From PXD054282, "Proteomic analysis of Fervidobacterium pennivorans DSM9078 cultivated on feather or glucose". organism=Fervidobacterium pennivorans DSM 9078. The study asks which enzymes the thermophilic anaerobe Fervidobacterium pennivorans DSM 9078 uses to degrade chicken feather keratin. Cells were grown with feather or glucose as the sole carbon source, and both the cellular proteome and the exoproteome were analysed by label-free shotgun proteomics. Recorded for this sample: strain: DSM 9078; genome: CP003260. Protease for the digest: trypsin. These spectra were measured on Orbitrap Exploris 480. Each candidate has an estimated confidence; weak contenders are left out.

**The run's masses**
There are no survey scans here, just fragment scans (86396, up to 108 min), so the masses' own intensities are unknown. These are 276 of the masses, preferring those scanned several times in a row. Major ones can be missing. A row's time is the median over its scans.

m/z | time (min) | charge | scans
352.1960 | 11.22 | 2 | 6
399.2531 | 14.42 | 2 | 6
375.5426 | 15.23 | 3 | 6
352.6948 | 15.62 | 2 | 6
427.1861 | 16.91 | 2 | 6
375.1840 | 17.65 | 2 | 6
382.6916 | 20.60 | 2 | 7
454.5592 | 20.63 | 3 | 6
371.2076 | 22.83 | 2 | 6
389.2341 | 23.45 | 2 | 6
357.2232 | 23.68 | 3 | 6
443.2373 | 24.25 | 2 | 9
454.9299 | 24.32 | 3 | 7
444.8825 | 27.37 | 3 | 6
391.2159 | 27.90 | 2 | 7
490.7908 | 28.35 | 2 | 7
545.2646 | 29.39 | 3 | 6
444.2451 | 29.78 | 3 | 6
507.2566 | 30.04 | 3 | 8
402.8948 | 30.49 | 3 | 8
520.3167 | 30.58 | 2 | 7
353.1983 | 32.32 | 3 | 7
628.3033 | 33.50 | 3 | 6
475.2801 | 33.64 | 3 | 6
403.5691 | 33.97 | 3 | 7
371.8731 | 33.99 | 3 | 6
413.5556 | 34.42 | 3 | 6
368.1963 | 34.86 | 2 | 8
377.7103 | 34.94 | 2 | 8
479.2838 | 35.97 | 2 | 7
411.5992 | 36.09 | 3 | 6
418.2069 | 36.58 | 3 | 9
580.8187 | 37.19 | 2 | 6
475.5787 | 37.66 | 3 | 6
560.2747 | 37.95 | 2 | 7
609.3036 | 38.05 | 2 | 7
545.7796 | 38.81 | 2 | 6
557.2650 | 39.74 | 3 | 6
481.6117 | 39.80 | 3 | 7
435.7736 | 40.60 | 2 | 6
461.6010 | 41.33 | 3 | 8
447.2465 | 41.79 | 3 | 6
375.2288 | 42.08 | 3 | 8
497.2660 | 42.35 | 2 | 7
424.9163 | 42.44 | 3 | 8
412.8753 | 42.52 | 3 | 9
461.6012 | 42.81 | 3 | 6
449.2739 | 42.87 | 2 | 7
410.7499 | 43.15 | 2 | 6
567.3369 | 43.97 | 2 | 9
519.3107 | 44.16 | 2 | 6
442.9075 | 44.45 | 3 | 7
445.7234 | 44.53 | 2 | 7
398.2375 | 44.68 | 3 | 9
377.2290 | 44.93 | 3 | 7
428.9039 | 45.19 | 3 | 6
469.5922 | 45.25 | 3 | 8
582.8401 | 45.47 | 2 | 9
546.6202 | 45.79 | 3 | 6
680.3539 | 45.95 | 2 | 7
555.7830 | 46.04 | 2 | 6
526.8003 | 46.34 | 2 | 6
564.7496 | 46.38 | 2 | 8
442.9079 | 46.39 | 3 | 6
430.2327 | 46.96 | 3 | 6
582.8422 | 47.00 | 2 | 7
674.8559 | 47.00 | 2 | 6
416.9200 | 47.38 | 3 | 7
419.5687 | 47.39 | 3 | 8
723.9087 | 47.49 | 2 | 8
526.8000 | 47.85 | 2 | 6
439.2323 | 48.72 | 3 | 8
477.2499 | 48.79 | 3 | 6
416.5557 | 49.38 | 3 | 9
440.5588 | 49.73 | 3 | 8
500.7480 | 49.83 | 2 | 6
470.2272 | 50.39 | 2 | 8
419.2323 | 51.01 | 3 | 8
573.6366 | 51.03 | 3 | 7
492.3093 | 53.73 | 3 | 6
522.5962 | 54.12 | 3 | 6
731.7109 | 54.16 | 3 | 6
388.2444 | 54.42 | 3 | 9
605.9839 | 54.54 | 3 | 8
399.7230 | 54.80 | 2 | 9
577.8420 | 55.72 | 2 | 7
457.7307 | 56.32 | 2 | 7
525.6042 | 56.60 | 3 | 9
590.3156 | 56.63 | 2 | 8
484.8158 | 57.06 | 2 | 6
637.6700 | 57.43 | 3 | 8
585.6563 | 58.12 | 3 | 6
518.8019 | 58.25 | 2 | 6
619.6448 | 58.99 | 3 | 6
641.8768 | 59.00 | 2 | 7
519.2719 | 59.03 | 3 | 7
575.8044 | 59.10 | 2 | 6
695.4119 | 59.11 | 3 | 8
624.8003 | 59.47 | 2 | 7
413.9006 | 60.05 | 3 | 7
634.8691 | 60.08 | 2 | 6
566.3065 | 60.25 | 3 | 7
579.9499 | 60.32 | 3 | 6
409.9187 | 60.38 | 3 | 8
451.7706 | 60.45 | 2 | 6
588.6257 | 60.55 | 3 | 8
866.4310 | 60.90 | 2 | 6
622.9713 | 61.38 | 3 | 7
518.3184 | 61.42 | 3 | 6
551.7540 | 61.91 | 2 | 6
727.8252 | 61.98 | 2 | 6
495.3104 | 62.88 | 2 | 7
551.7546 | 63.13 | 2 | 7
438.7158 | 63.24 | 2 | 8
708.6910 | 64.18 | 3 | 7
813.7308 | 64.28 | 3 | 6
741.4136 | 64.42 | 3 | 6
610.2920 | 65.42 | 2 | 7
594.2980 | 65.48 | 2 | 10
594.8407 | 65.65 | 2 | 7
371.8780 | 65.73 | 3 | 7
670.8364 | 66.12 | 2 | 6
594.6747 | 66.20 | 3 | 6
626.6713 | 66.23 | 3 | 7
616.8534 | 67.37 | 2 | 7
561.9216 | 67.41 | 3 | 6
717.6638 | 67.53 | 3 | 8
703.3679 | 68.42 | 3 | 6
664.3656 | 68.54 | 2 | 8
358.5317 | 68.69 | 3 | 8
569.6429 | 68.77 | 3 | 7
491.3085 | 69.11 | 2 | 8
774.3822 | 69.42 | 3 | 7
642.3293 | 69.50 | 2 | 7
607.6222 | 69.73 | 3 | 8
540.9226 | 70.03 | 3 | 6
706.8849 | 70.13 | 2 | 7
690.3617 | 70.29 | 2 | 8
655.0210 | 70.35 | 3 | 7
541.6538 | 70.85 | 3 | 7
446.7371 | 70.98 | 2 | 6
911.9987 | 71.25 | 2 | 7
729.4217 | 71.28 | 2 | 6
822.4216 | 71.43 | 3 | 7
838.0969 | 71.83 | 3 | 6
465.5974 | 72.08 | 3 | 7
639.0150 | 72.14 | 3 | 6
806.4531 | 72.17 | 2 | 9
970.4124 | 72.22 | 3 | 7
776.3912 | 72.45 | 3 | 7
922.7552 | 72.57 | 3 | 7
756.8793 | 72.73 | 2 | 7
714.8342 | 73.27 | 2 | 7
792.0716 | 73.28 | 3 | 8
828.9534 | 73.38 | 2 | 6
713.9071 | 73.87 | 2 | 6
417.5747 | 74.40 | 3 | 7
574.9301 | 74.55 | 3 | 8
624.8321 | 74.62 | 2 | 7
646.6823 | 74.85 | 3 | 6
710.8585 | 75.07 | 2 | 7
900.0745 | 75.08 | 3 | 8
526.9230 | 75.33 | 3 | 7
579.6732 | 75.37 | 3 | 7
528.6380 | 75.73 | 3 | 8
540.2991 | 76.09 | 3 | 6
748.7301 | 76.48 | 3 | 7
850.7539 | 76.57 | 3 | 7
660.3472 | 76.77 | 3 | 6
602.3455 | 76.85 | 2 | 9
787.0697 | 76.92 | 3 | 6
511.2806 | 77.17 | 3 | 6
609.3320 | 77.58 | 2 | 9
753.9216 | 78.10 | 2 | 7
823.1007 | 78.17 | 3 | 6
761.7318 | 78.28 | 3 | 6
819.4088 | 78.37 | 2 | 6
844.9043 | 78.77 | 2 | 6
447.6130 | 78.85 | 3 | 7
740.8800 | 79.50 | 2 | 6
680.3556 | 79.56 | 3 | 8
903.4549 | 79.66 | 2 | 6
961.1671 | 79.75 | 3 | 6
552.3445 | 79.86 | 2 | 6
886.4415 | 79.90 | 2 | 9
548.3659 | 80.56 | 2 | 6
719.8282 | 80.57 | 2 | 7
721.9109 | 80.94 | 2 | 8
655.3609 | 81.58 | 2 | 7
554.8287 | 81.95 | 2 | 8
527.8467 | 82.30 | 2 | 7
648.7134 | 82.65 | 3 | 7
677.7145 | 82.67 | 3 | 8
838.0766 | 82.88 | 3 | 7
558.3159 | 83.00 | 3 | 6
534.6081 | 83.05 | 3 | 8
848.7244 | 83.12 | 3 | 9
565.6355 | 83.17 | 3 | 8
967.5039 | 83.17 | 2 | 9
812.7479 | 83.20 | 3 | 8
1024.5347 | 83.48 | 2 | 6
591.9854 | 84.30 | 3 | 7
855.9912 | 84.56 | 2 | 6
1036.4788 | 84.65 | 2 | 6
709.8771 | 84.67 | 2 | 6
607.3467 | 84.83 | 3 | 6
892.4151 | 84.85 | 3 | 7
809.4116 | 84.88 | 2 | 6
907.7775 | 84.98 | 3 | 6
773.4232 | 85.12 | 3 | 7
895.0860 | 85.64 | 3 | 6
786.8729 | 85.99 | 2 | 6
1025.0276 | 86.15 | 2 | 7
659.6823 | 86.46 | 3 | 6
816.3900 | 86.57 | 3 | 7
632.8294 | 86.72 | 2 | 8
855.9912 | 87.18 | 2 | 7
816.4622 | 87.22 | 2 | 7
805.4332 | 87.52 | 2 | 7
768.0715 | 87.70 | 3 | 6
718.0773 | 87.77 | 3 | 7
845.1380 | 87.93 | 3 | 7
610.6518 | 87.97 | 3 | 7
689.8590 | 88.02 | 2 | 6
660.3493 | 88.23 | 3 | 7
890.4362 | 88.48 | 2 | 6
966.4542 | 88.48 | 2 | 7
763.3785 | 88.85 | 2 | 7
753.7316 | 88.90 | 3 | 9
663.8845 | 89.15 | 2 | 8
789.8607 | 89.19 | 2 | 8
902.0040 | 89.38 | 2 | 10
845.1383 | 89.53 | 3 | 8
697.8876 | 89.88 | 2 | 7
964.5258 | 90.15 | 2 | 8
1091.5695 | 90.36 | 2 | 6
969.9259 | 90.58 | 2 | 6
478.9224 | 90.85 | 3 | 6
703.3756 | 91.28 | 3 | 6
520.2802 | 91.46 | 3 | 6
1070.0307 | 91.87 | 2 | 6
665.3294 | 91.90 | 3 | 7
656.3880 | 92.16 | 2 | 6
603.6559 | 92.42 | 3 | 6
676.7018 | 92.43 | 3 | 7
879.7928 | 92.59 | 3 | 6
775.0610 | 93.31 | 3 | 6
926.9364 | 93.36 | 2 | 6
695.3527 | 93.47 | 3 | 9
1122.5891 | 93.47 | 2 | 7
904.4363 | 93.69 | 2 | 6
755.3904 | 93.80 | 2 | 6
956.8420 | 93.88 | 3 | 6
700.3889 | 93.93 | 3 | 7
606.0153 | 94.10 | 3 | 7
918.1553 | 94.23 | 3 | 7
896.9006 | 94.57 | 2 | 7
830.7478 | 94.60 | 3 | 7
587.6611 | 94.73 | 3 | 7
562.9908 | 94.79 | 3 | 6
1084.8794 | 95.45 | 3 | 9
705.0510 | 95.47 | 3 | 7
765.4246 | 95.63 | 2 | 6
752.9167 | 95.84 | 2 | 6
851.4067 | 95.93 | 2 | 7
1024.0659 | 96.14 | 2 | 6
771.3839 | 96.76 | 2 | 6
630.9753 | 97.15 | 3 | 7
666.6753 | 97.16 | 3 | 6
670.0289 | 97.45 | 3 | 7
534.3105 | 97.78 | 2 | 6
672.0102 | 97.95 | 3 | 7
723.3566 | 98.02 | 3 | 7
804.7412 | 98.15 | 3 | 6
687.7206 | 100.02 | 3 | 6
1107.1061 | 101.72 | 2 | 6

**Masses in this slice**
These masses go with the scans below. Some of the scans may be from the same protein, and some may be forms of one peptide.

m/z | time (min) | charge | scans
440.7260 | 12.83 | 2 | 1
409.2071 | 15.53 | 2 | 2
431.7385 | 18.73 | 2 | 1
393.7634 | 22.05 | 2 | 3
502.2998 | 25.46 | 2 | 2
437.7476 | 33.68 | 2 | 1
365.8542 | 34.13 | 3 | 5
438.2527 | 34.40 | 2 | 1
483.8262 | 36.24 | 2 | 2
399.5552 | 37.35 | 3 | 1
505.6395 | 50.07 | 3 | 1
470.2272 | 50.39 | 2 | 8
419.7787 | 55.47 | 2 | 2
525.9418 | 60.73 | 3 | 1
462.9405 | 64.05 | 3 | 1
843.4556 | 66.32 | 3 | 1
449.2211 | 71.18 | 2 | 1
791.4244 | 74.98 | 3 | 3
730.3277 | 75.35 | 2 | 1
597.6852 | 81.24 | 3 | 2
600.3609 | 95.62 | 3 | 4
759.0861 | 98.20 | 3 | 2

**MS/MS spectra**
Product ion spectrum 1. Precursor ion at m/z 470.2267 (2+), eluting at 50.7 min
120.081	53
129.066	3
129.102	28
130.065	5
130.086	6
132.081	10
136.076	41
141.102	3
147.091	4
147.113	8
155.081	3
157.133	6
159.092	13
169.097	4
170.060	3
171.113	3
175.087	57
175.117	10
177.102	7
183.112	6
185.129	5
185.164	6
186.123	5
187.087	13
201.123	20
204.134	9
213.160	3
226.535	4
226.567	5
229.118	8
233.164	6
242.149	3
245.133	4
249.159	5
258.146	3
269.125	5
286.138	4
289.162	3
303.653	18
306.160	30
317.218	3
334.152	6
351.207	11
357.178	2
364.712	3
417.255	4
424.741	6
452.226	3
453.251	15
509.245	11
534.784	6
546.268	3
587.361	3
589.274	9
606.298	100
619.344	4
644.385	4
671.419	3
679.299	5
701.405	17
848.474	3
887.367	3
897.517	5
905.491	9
Peak labels: 606.30 y5, 120.08 imm(F), 136.08 imm(Y), 306.16 a2, 303.65 y5 2+, 159.09 imm(W), 509.25 y4, 175.12 y1, 589.27 y5-NH3, 334.15 b2, 269.13 internal PGN, 452.23 y3, 155.08 internal PG
Likeliest peptide: FWPGNYR
Certainty: 0.90
Runners-up: n/a
Source protein: Small-conductance mechanosensitive channel (Ferpe_1522, H9UDJ7)
Probably co-isolated: EVLYGFGGGIKGGR (3+), giving 229.12 b2, 289.16 y3, 417.26 y4, 587.36 y6, 644.39 y7, 701.41 y8, 848.47 y9, 905.49 y10

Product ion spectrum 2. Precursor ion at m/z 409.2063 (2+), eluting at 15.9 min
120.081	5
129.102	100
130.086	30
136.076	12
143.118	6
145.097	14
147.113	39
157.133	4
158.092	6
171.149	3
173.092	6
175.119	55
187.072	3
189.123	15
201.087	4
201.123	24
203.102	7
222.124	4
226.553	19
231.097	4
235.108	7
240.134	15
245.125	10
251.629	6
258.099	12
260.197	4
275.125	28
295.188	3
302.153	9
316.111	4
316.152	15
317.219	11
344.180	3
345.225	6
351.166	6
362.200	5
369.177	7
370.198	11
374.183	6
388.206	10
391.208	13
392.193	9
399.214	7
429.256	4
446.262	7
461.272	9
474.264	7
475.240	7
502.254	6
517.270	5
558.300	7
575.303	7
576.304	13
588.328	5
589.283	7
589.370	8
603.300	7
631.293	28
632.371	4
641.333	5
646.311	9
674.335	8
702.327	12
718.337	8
Peak labels: 175.12 y1, 201.12 a2, 316.15 a3, 718.34 y6, 589.28 y5, 474.26 y4, 351.17 y6-NH3 2+, 158.09 y1-NH3
Likeliest peptide: VEDVAER
Certainty: 0.95
Runners-up: n/a
Source protein: NADH:ubiquinone oxidoreductase 27 kD subunit (Ferpe_2012, H9UEW6)

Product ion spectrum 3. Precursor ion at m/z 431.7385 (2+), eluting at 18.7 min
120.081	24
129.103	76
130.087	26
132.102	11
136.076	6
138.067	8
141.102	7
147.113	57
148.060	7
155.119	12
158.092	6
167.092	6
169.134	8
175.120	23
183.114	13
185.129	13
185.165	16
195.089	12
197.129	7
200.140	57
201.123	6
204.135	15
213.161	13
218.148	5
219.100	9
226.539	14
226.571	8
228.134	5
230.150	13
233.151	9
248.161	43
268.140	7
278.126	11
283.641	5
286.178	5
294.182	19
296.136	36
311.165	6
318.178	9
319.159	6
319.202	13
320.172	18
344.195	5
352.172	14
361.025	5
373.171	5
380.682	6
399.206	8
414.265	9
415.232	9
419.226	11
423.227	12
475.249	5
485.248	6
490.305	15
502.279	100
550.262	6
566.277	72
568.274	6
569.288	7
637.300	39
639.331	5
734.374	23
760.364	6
Peak labels: -
Likeliest peptide: unassigned

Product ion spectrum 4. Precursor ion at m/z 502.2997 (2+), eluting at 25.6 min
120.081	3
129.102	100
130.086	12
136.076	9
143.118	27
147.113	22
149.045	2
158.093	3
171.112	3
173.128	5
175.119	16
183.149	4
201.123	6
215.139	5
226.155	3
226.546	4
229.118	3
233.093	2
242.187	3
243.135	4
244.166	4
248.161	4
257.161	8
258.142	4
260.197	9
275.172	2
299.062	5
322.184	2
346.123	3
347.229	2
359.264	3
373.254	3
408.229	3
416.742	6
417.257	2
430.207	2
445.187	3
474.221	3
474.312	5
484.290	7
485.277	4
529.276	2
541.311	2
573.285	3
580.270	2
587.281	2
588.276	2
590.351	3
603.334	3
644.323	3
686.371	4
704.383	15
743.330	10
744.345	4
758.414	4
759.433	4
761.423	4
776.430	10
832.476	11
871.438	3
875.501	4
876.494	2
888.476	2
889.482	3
Peak labels: 129.10 y1-H2O, 147.11 y1, 130.09 y1-NH3, 776.43 y7, 215.14 y4-NH3 2+, 875.50 y8, 248.16 y2, 758.41 y7-H2O, 590.35 y6, 347.23 y3
Likeliest peptide: KVWSGVVTK
Certainty: 0.95
Runners-up: n/a
Source protein: Small-conductance mechanosensitive channel (Ferpe_1522, H9UDJ7)
Probably co-isolated: GIKTEDVLK (2+), giving 171.11 b2, 260.20 y2, 359.26 y3, 603.33 y5, 644.32 b6, 704.38 y6, 832.48 y7

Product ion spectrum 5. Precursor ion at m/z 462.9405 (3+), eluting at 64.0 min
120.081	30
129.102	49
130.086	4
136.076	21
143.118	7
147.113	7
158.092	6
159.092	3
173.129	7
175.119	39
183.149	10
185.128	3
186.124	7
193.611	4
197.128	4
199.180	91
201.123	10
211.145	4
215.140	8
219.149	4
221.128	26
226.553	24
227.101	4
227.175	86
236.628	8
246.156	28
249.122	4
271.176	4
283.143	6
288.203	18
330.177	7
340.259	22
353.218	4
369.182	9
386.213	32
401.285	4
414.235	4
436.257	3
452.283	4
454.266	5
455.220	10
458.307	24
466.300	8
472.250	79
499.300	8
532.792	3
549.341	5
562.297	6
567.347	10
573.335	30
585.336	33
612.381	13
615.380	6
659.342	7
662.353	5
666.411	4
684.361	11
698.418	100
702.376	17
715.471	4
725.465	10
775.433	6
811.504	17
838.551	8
Peak labels: 175.12 y1, 386.21 y3, 120.08 imm(F), 221.13 a2, 612.38 y5, 725.47 y6, 369.18 y3-NH3, 499.30 y4, 838.55 y7, 775.43 b7, 158.09 y1-NH3, 662.35 b6, 193.61 y3 2+, 249.12 b2
Likeliest peptide: TFDGKLILIPNR
Certainty: 0.99
Runners-up: n/a
Source protein: Small-conductance mechanosensitive channel (Ferpe_1522, H9UDJ7)

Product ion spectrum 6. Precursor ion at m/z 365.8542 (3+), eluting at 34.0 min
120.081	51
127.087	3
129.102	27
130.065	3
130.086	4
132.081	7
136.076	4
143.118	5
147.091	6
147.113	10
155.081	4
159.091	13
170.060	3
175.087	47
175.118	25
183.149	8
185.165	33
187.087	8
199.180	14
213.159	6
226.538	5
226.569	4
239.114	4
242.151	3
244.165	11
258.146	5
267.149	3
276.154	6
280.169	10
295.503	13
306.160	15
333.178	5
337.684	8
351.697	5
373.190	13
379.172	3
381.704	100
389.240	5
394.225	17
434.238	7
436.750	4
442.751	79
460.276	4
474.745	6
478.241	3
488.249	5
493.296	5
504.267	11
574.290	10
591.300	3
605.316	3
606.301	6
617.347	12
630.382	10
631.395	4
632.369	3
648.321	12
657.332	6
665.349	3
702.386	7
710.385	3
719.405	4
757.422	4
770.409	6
Relative to scan 1, the neutral mass is about 156.10 Da heavier. Recurring here: that scan's y1. Moved by the same mass, divided by the ion's charge: that scan's y4 to 665.35 (y5 here), y5 2+ to 381.70 (y6 2+ here).
Peak labels: 381.70 y6 2+, 120.08 imm(F), 175.12 y1, 306.16 a2, 373.19 y6-NH3 2+, 159.09 imm(W), 648.32 y5-NH3, 474.75 y7 2+, 333.18 y5 2+, 136.08 imm(Y), 665.35 y5, 591.30 y4-NH3
Likeliest peptide: FWPGNYRR
Certainty: 0.75
Runners-up: n/a
Source protein: Small-conductance mechanosensitive channel (Ferpe_1522, H9UDJ7), if the peptide is right

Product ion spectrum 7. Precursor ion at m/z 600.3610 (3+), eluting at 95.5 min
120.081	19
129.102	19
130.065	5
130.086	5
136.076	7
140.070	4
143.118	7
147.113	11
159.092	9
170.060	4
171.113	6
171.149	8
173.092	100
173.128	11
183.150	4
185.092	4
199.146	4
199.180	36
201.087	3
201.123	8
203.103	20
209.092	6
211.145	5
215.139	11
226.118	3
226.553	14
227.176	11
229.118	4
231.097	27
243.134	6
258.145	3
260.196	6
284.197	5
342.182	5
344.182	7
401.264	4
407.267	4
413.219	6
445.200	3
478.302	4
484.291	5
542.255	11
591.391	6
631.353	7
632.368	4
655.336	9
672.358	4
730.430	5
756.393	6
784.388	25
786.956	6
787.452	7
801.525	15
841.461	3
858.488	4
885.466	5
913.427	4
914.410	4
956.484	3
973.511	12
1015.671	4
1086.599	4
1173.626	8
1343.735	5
Peak labels: 199.18 a2, 129.10 y1-H2O, 120.08 imm(F), 801.53 y7, 227.18 b2, 147.11 y1, 787.45 y14 2+ 13C, 786.96 y14 2+, 260.20 y2, 591.39 y5, 885.47 b8, 130.09 y1-NH3, 478.30 y4, 401.26 y7 2+, 407.27 y3, 1015.67 y9
Likeliest peptide: LIAENDKTIPLLAFLK
Certainty: 0.99
Runners-up: n/a
Source protein: NADH:ubiquinone oxidoreductase 27 kD subunit (Ferpe_2012, H9UEW6)
Probably co-isolated: TELIGLSIDQVFSHIK (3+), giving 231.10 b2, 344.18 b3, 484.29 y4, 631.35 y5, 730.43 y6, 858.49 y7, 973.51 y8, 1086.60 y9, 1173.63 y10, 1343.74 y12

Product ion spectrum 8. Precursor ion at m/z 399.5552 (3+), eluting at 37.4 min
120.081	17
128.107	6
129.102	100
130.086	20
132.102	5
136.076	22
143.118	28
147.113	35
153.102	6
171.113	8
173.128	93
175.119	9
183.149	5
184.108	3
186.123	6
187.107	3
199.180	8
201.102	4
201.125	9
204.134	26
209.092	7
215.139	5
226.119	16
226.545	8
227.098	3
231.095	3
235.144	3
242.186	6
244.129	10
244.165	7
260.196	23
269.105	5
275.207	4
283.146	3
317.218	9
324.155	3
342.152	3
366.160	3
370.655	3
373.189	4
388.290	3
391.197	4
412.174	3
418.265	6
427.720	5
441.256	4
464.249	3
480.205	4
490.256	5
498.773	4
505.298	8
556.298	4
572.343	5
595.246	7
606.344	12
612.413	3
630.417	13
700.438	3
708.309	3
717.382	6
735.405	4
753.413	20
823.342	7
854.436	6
Peak labels: 129.10 y1-H2O, 173.13 a2, 147.11 y1, 143.12 internal LG-CO, 204.13 y2, 753.41 y7, 130.09 y1-NH3, 120.08 imm(F), 606.34 y6, 244.13 internal DK, 317.22 y3, 201.13 b2, 505.30 y5, 171.11 internal LG, 418.27 y4, 186.12 y2-H2O, 490.26 y9-NH3 2+, 215.14 internal TL, 498.77 y9 2+, 391.20 internal DKF, 441.26 y8 2+, 735.41 y7-H2O, 187.11 y2-NH3, 464.25 internal KFTS
Likeliest peptide: SIDKFTSTLGK
Certainty: 0.99
Runners-up: n/a
Source protein: Small-conductance mechanosensitive channel (Ferpe_1522, H9UDJ7)

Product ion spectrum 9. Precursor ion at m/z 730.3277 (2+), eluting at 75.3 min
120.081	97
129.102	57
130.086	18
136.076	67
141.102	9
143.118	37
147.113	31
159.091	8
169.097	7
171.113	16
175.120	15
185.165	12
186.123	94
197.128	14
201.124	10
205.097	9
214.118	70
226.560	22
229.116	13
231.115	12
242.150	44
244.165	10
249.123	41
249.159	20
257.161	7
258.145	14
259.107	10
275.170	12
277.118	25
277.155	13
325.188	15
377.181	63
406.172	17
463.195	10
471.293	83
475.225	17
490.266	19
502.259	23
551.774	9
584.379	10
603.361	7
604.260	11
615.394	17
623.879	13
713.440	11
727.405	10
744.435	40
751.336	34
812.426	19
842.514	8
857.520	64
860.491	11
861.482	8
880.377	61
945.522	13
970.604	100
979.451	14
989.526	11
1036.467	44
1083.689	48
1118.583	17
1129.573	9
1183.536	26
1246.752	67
Peak labels: 120.08 imm(F), 880.38 y7, 1036.47 y9, 249.12 a2, 751.34 y6, 1183.54 y10, 277.12 b2, 406.17 b3-H2O, 475.23 y4, 175.12 y1, 979.45 y8, 259.11 b2-H2O, 463.20 b4-H2O
Likeliest peptide: EFFGVEFEGNER
Certainty: 0.99
Runners-up: n/a
Source protein: NADH:ubiquinone oxidoreductase 27 kD subunit (Ferpe_2012, H9UEW6)

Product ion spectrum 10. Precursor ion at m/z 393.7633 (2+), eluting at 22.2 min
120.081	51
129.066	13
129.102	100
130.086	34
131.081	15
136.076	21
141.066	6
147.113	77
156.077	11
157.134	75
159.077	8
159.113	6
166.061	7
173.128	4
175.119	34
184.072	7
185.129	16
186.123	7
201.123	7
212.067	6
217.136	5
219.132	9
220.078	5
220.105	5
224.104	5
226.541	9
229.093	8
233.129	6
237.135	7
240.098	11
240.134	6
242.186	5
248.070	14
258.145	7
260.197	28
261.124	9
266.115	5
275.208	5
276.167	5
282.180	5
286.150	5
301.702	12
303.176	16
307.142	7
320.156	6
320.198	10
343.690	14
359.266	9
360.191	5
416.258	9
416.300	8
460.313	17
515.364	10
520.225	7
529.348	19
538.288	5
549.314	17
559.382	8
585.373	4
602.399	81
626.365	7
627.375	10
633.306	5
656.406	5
Peak labels: 602.40 y5, 157.13 a2, 175.12 y1, 185.13 b2, 301.70 y5 2+, 515.36 y4, 416.30 y3, 585.37 y5-NH3
Likeliest peptide: AISVLKR
Certainty: 0.85
Runners-up: n/a
Source protein: Small-conductance mechanosensitive channel (Ferpe_1522, H9UDJ7)

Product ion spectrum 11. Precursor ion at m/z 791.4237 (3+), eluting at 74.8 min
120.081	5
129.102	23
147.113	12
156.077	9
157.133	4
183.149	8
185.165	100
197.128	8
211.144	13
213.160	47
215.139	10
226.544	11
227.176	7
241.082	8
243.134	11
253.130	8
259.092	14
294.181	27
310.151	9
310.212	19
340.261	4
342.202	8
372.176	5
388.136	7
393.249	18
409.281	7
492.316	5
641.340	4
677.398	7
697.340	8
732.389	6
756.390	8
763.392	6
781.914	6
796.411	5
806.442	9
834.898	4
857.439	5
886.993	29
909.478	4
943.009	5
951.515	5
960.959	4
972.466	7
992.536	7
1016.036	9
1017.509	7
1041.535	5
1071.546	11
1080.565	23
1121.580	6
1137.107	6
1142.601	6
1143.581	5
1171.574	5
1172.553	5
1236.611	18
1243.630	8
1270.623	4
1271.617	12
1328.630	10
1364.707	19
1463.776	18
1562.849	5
Peak labels: 185.17 a2, 213.16 b2, 886.99 y16 2+, 294.18 y2, 1080.57 y19 2+, 129.10 y1-H2O, 1364.71 y12, 310.21 internal PLV, 1463.78 y13, 1236.61 y11, 393.25 y3, 259.09 internal EE, 211.14 internal PL, 147.11 y1, 1071.55 y19-H2O 2+, 243.13 internal LE, 215.14 internal LE-CO, 1016.04 y18 2+, 806.44 y7, 342.20 b3, 697.34 b6, 183.15 internal PL-CO, 197.13 y3 2+, 241.08 internal EE-H2O, 992.54 y9, 388.14 internal EEE, 677.40 y6, 409.28 internal PLVV, 1121.58 y10, 1137.11 y20 2+, 732.39 y13 2+, 943.01 y17-NH3 2+, 951.52 y17 2+, 492.32 y4, 372.18 internal LEE, 1562.85 y14, 120.08 imm(F)
Likeliest peptide: VLEEEPLVVKDESVENAVVFK
Certainty: 0.99
Runners-up: n/a
Source protein: Small-conductance mechanosensitive channel (Ferpe_1522, H9UDJ7)
Probably co-isolated: LILVTAITPTPAGEGK (2+), giving 227.18 b2, 340.26 b3, 756.39 y8, 857.44 y9, 1142.60 y12

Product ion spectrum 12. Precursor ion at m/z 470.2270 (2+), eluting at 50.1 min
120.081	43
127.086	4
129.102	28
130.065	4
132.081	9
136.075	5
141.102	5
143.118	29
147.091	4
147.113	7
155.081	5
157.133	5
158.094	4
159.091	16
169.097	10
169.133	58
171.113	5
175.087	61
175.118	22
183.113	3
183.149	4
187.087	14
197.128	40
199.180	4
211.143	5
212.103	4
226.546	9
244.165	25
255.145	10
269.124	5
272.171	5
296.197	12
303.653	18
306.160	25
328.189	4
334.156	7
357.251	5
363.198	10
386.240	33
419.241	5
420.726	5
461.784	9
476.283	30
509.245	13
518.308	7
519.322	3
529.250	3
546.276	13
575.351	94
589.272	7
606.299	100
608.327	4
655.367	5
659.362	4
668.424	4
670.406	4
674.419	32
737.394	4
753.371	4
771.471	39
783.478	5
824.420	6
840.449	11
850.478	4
Same precursor as scan 1. Recurring here: scan 1's b2, y1, y4, y5 and y5 2+.
Peak labels: 606.30 y5, 120.08 imm(F), 306.16 a2, 175.12 y1, 303.65 y5 2+, 159.09 imm(W), 509.25 y4, 589.27 y5-NH3, 334.16 b2, 136.08 imm(Y), 269.12 internal PGN, 158.09 y1-NH3
Likeliest peptide: FWPGNYR
Certainty: 0.85
Runners-up: n/a
Source protein: Small-conductance mechanosensitive channel (Ferpe_1522, H9UDJ7)

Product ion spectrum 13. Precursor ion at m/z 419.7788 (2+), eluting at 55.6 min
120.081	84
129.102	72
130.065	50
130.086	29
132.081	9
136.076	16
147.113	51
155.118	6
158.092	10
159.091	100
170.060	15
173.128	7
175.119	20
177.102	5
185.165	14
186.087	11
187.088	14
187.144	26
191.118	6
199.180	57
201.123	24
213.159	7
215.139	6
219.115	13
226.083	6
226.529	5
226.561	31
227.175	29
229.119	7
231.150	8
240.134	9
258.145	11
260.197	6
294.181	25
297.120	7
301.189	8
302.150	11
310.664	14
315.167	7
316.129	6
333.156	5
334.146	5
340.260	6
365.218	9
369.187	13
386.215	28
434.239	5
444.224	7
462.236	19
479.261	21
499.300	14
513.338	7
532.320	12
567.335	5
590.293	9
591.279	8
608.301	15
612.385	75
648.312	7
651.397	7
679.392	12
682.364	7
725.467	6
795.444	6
Compared with scan 5, the neutral mass is about 548.26 Da lighter. Shared peaks include that scan's y1, y3, y4, y5 and y6. Moved by the same mass: scan 5's b7 to 227.18 (b2 here).
Peak labels: 612.39 y5, 199.18 a2, 227.18 b2, 386.22 y3, 175.12 y1, 499.30 y4, 369.19 y3-NH3, 158.09 y1-NH3, 340.26 b3, 725.47 y6
Likeliest peptide: LILIPNR
Certainty: 0.95
Runners-up: n/a
Source protein: Small-conductance mechanosensitive channel (Ferpe_1522, H9UDJ7)
Probably co-isolated: KEGFWENAFK (3+), giving 147.11 y1, 258.15 b2, 294.18 y2, 315.17 b3, 365.22 y3, 462.24 b4, 479.26 y4, 608.30 y5, 648.31 b5

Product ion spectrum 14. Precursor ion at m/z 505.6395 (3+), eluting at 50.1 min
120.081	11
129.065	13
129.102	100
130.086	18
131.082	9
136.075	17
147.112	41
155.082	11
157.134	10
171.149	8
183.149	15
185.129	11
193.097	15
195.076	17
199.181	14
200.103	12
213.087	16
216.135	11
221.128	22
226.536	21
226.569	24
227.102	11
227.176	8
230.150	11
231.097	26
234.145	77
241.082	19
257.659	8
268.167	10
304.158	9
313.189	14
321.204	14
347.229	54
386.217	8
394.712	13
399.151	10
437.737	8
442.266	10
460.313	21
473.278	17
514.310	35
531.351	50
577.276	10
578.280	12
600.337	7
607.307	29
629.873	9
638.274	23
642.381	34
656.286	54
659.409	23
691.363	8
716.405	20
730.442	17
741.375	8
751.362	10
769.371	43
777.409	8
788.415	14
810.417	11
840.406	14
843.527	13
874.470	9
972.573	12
Peak labels: -
Likeliest peptide: no confident match
Several fragments fit a peptide of similar m/z: EEGTKELAQAIISK (3+), giving 147.11 y1, 234.15 y2, 347.23 y3, 460.31 y4, 531.35 y5, 659.41 y6, 730.44 y7, 843.53 y8, 972.57 y9

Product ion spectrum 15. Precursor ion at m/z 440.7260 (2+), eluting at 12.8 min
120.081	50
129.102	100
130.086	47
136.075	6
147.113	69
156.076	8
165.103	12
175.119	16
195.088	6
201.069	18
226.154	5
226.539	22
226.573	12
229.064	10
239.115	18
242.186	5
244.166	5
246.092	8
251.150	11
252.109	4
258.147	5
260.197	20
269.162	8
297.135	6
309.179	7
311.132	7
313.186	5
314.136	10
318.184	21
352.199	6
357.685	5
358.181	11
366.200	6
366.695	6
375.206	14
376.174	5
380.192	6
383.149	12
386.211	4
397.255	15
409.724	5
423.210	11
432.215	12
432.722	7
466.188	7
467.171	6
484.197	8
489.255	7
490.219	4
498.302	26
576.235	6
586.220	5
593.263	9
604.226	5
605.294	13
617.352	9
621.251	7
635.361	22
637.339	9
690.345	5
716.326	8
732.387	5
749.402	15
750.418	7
Peak labels: 129.10 y1-H2O, 147.11 y1, 130.09 y1-NH3, 498.30 y4, 635.36 y5, 318.18 y5 2+, 260.20 y2, 239.12 internal HT, 749.40 y6, 397.26 y3, 375.21 y6 2+, 432.22 prec-NH3 2+, 383.15 b3, 251.15 internal HL, 229.06 b2-NH3, 593.26 a5, 617.35 y5-H2O, 716.33 b6-H2O, 484.20 b4, 246.09 b2, 489.26 internal HTHL, 621.25 b5, 466.19 b4-H2O, 309.18 y5-H2O 2+, 311.13 b5 2+, 467.17 b4-NH3, 366.70 y6-NH3 2+, 352.20 internal THL, 366.20 y6-H2O 2+, 376.17 internal HTH, 732.39 y6-NH3, 604.23 b5-NH3, 242.19 y2-H2O, 252.11 internal NH, 490.22 internal NHTH
Likeliest peptide: MNHTHLK
Certainty: 0.99
Runners-up: n/a
Source protein: Small-conductance mechanosensitive channel (Ferpe_1522, H9UDJ7)

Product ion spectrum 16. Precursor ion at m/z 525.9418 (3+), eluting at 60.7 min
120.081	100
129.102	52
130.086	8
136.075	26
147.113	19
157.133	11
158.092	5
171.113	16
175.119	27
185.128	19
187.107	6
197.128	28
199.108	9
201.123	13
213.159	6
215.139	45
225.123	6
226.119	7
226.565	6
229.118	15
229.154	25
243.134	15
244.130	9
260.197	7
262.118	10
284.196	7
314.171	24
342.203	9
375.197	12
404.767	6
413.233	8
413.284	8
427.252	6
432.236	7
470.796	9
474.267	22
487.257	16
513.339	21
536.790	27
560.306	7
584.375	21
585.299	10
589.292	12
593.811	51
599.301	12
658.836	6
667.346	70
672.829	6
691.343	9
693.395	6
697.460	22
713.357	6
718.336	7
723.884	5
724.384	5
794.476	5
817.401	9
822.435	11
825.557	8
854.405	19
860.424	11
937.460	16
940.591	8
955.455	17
Against scan 2, this peptide measures about 758.41 Da heavier. Shared peaks include scan 2's y1, y4, y5 and y6.
Peak labels: 120.08 imm(F), 667.35 y11 2+, 593.81 y10 2+, 215.14 a2, 175.12 y1, 536.79 y9 2+, 474.27 y4, 487.26 y8 2+, 171.11 internal VA, 243.13 b2, 229.12 internal VE, 201.12 internal VE-CO, 375.20 y3, 589.29 y5, 585.30 b5-H2O, 262.12 internal FN, 817.40 y7, 718.34 y6, 658.84 y11-NH3 2+, 225.12 b2-H2O, 158.09 y1-NH3, 724.38 y12 2+ 13C, 723.88 y12 2+
Likeliest peptide: ELFNVRVEDVAER
Certainty: 0.99
Runners-up: n/a
Source protein: NADH:ubiquinone oxidoreductase 27 kD subunit (Ferpe_2012, H9UEW6)

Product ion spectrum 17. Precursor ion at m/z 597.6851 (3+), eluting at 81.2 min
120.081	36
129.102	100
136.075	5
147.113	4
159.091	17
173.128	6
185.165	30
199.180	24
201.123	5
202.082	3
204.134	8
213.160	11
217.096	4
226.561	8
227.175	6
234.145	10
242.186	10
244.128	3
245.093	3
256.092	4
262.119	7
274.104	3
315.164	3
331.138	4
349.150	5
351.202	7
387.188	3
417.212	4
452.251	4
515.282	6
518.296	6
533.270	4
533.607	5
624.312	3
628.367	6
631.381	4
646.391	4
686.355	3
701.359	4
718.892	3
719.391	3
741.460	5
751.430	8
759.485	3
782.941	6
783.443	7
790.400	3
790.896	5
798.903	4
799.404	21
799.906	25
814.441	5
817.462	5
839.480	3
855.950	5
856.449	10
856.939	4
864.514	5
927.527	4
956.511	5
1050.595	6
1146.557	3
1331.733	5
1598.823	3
Peak labels: -
Likeliest peptide: not identified

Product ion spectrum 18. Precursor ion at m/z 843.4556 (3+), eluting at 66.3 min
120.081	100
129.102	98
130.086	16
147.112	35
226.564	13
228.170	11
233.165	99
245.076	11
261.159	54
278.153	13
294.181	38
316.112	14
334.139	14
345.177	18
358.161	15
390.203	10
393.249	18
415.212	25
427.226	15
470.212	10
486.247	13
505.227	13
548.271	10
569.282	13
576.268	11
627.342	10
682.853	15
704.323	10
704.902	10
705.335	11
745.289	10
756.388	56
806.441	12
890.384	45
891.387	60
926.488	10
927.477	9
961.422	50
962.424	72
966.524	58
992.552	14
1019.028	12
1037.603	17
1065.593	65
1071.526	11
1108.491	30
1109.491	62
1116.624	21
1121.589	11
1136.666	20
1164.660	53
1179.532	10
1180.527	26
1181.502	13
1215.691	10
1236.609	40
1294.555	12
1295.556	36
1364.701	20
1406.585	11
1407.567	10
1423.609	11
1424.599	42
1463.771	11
Compared with scan 11, the neutral mass is about 156.10 Da heavier. The peaks in common include that scan's y1, y2, y3, y7, y10, y11, y12 and y13.
Peak labels: 120.08 b2-NH3 2+, 129.10 y1-H2O, 1065.59 b9, 966.52 b8, 756.39 b6, 1164.66 b10, 1236.61 y11, 294.18 y2, 147.11 y1, 1364.70 y12, 1136.67 a10, 393.25 y3, 1037.60 a9, 130.09 y1-NH3, 427.23 b7 2+, 682.85 y12 2+, 1019.03 b18 2+, 806.44 y7, 1121.59 y10, 1463.77 y13, 926.49 b16 2+, 627.34 b5
Likeliest peptide: RVLEEEPLVVKDESVENAVVFK
Certainty: 0.99
Runners-up: n/a
Source protein: Small-conductance mechanosensitive channel (Ferpe_1522, H9UDJ7)

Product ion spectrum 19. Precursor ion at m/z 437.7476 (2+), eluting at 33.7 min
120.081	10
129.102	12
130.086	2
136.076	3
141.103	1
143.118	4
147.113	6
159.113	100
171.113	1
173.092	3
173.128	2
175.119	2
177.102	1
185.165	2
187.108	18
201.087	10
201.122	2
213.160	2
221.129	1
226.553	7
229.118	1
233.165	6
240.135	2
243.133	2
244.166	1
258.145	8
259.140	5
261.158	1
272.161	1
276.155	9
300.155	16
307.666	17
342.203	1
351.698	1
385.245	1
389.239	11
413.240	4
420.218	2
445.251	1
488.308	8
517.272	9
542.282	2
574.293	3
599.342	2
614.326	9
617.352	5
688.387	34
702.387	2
Peak labels: 159.11 a2, 688.39 y6, 187.11 b2, 300.16 internal VAE, 129.10 y1-H2O, 389.24 y3, 201.09 internal AE, 276.16 y2, 488.31 y4, 258.15 b3, 147.11 y1, 617.35 y5, 143.12 internal VA-CO, 413.24 internal AEVL, 173.09 internal AE-CO, 243.13 internal LE, 213.16 internal VL, 201.12 internal EV-CO, 240.14 b3-H2O, 185.17 internal VL-CO, 130.09 y1-NH3, 599.34 b6, 342.20 internal EVL, 229.12 internal EV, 171.11 internal VA
Likeliest peptide: SVAEVLEK
Certainty: 0.99
Runners-up: n/a
Source protein: NADH:ubiquinone oxidoreductase 27 kD subunit (Ferpe_2012, H9UEW6)

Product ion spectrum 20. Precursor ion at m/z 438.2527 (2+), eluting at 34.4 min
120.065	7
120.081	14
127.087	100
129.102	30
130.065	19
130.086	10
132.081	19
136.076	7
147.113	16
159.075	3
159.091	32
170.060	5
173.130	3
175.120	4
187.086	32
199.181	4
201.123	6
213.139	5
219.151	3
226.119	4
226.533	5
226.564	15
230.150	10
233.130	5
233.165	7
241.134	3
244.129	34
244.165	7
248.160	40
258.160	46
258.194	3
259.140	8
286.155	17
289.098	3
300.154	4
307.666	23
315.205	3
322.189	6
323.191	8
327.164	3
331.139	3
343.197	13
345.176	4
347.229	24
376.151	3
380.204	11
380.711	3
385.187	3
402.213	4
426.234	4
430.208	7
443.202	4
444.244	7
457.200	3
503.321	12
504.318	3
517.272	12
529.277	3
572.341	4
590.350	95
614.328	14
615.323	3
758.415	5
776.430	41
Relative to scan 4, this peptide measures about 128.09 Da lighter. The peaks in common include that scan's y1, y2, y3, y6 and y7.
Peak labels: 590.35 y6, 258.16 a2, 776.43 y7, 248.16 y2, 244.13 internal SGV, 159.09 imm(W), 129.10 y1-H2O, 347.23 y3, 286.16 b2, 147.11 y1, 343.20 internal SGVV, 503.32 y5, 380.20 y7-NH3 2+, 230.15 y2-H2O, 130.09 y1-NH3, 430.21 b4, 201.12 internal VT, 758.42 y7-H2O, 402.21 a4, 572.34 y6-H2O, 226.12 internal SGV-H2O, 173.13 internal VT-CO, 529.28 b5, 331.14 internal WSG
Likeliest peptide: VWSGVVTK
Certainty: 0.99
Runners-up: n/a
Source protein: Small-conductance mechanosensitive channel (Ferpe_1522, H9UDJ7)

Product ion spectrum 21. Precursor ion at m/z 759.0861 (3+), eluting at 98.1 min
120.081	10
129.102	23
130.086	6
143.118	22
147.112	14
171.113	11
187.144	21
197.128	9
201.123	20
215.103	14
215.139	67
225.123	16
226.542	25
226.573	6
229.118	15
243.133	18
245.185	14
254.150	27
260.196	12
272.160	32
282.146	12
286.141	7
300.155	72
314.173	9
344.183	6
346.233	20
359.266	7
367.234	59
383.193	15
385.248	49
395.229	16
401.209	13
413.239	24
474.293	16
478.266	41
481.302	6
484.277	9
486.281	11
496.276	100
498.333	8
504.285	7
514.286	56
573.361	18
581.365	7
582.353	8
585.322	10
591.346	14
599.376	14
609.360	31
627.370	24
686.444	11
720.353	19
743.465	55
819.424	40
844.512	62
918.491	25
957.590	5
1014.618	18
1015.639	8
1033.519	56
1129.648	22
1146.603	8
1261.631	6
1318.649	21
Peak labels: 844.51 y8, 1033.52 b9, 743.47 y7, 819.42 b7, 272.16 internal GLT, 254.15 internal GLT-H2O, 918.49 b8, 129.10 y1-H2O, 1129.65 y11, 1318.65 b12, 720.35 b6, 1014.62 y10, 573.36 y5, 474.29 y4, 147.11 y1, 401.21 b7-H2O 2+, 260.20 y2, 686.44 y6, 120.08 imm(F), 314.17 internal VVD, 1146.60 b10, 286.14 internal IDG, 359.27 y3, 504.29 b4, 1261.63 b11, 130.09 y1-NH3, 957.59 y9
Likeliest peptide: KVFESEVVDIDGLTGIVDVIK
Certainty: 0.99
Runners-up: n/a
Source protein: Small-conductance mechanosensitive channel (Ferpe_1522, H9UDJ7)

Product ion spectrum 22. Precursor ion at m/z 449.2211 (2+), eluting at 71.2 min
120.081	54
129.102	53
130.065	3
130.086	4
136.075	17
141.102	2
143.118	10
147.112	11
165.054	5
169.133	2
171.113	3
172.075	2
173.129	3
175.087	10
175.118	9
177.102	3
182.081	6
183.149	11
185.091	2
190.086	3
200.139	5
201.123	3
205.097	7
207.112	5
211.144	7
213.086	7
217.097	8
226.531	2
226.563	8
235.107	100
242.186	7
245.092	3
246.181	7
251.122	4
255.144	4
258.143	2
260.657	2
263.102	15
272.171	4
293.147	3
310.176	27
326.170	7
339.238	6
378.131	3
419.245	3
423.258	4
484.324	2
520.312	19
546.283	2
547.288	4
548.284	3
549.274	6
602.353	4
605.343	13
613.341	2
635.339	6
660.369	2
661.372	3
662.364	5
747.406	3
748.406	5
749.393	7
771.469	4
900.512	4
Peak labels: 235.11 a2, 120.08 imm(F), 310.18 y2, 520.31 y4, 136.08 imm(Y), 263.10 b2, 183.15 internal PL-CO, 242.19 internal LK, 211.14 internal PL, 213.09 internal DP, 326.17 internal DPL, 339.24 internal PLK, 635.34 y5, 182.08 y1, 423.26 y3, 245.09 b2-H2O, 378.13 b3, 293.15 y2-NH3, 185.09 internal DP-CO, 260.66 y4 2+
Likeliest peptide: DFDPLKY
Certainty: 0.95
Runners-up: n/a
Source protein: NADH:ubiquinone oxidoreductase 27 kD subunit (Ferpe_2012, H9UEW6)

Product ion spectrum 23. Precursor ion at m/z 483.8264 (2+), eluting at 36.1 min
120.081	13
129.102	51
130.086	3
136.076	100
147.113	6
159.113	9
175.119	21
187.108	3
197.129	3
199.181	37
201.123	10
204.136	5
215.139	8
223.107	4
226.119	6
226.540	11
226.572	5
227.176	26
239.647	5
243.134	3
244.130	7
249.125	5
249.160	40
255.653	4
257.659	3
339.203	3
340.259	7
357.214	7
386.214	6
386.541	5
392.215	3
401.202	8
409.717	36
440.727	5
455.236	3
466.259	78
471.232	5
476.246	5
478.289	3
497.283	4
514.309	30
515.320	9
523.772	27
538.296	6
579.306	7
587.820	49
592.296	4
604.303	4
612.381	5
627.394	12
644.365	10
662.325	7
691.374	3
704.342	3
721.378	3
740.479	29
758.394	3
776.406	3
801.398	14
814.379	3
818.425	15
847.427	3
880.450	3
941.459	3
Against scan 13, this peptide measures about 128.10 Da heavier. Shared peaks include scan 13's b2 and b3. Shifted by that mass: scan 13's y3 to 514.31 (y4 here), y4 to 627.39 (y5 here), y5 to 740.48 (y6 here).
Peak labels: 129.10 y1-H2O, 199.18 a2, 514.31 y4, 740.48 y6, 227.18 b2, 627.39 y5, 340.26 b3, 147.11 y1, 497.28 y4-NH3, 130.09 y1-NH3, 257.66 y4 2+
Likeliest peptide: LILIPNRK
Certainty: 0.95
Runners-up: n/a
Source protein: Small-conductance mechanosensitive channel (Ferpe_1522, H9UDJ7)

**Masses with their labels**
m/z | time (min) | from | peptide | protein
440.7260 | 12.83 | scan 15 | MNHTHLK | Small-conductance mechanosensitive channel (H9UDJ7)
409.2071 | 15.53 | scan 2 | VEDVAER | NADH:ubiquinone oxidoreductase 27 kD subunit (H9UEW6)
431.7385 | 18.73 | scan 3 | unassigned | -
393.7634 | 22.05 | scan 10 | AISVLKR | Small-conductance mechanosensitive channel (H9UDJ7)
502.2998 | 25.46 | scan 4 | KVWSGVVTK | Small-conductance mechanosensitive channel (H9UDJ7)
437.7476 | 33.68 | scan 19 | SVAEVLEK | NADH:ubiquinone oxidoreductase 27 kD subunit (H9UEW6)
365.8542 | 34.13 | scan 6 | FWPGNYRR (uncertain) | Small-conductance mechanosensitive channel (H9UDJ7), if the peptide is right
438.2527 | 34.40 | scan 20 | VWSGVVTK | Small-conductance mechanosensitive channel (H9UDJ7)
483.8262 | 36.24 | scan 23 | LILIPNRK | Small-conductance mechanosensitive channel (H9UDJ7)
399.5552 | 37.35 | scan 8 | SIDKFTSTLGK | Small-conductance mechanosensitive channel (H9UDJ7)
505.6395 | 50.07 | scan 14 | unassigned | -
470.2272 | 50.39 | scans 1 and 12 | FWPGNYR | Small-conductance mechanosensitive channel (H9UDJ7)
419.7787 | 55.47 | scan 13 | LILIPNR | Small-conductance mechanosensitive channel (H9UDJ7)
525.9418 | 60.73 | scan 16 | ELFNVRVEDVAER | NADH:ubiquinone oxidoreductase 27 kD subunit (H9UEW6)
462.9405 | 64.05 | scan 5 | TFDGKLILIPNR | Small-conductance mechanosensitive channel (H9UDJ7)
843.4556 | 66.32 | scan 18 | RVLEEEPLVVKDESVENAVVFK | Small-conductance mechanosensitive channel (H9UDJ7)
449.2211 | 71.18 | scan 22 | DFDPLKY | NADH:ubiquinone oxidoreductase 27 kD subunit (H9UEW6)
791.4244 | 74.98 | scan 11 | VLEEEPLVVKDESVENAVVFK | Small-conductance mechanosensitive channel (H9UDJ7)
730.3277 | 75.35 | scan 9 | EFFGVEFEGNER | NADH:ubiquinone oxidoreductase 27 kD subunit (H9UEW6)
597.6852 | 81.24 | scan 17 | unassigned | -
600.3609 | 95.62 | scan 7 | LIAENDKTIPLLAFLK | NADH:ubiquinone oxidoreductase 27 kD subunit (H9UEW6)
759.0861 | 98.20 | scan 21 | KVFESEVVDIDGLTGIVDVIK | Small-conductance mechanosensitive channel (H9UDJ7)

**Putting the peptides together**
- Scans 1, 4, 5, 8, 10, 11, 12, 13, 15, 18, 20, 21 and 23: 12 peptides of Small-conductance mechanosensitive channel (Ferpe_1522, H9UDJ7). These scans cover residues 29-39, 107-162 and 179-206 of its 260 residues. Scan 6 may belong here too.
- Scans 2, 7, 9, 16, 19 and 22: 6 peptides of NADH:ubiquinone oxidoreductase 27 kD subunit (Ferpe_2012, H9UEW6). These scans cover residues 8-15, 18-30, 34-49, 117-128 and 147-153 of its 187 residues.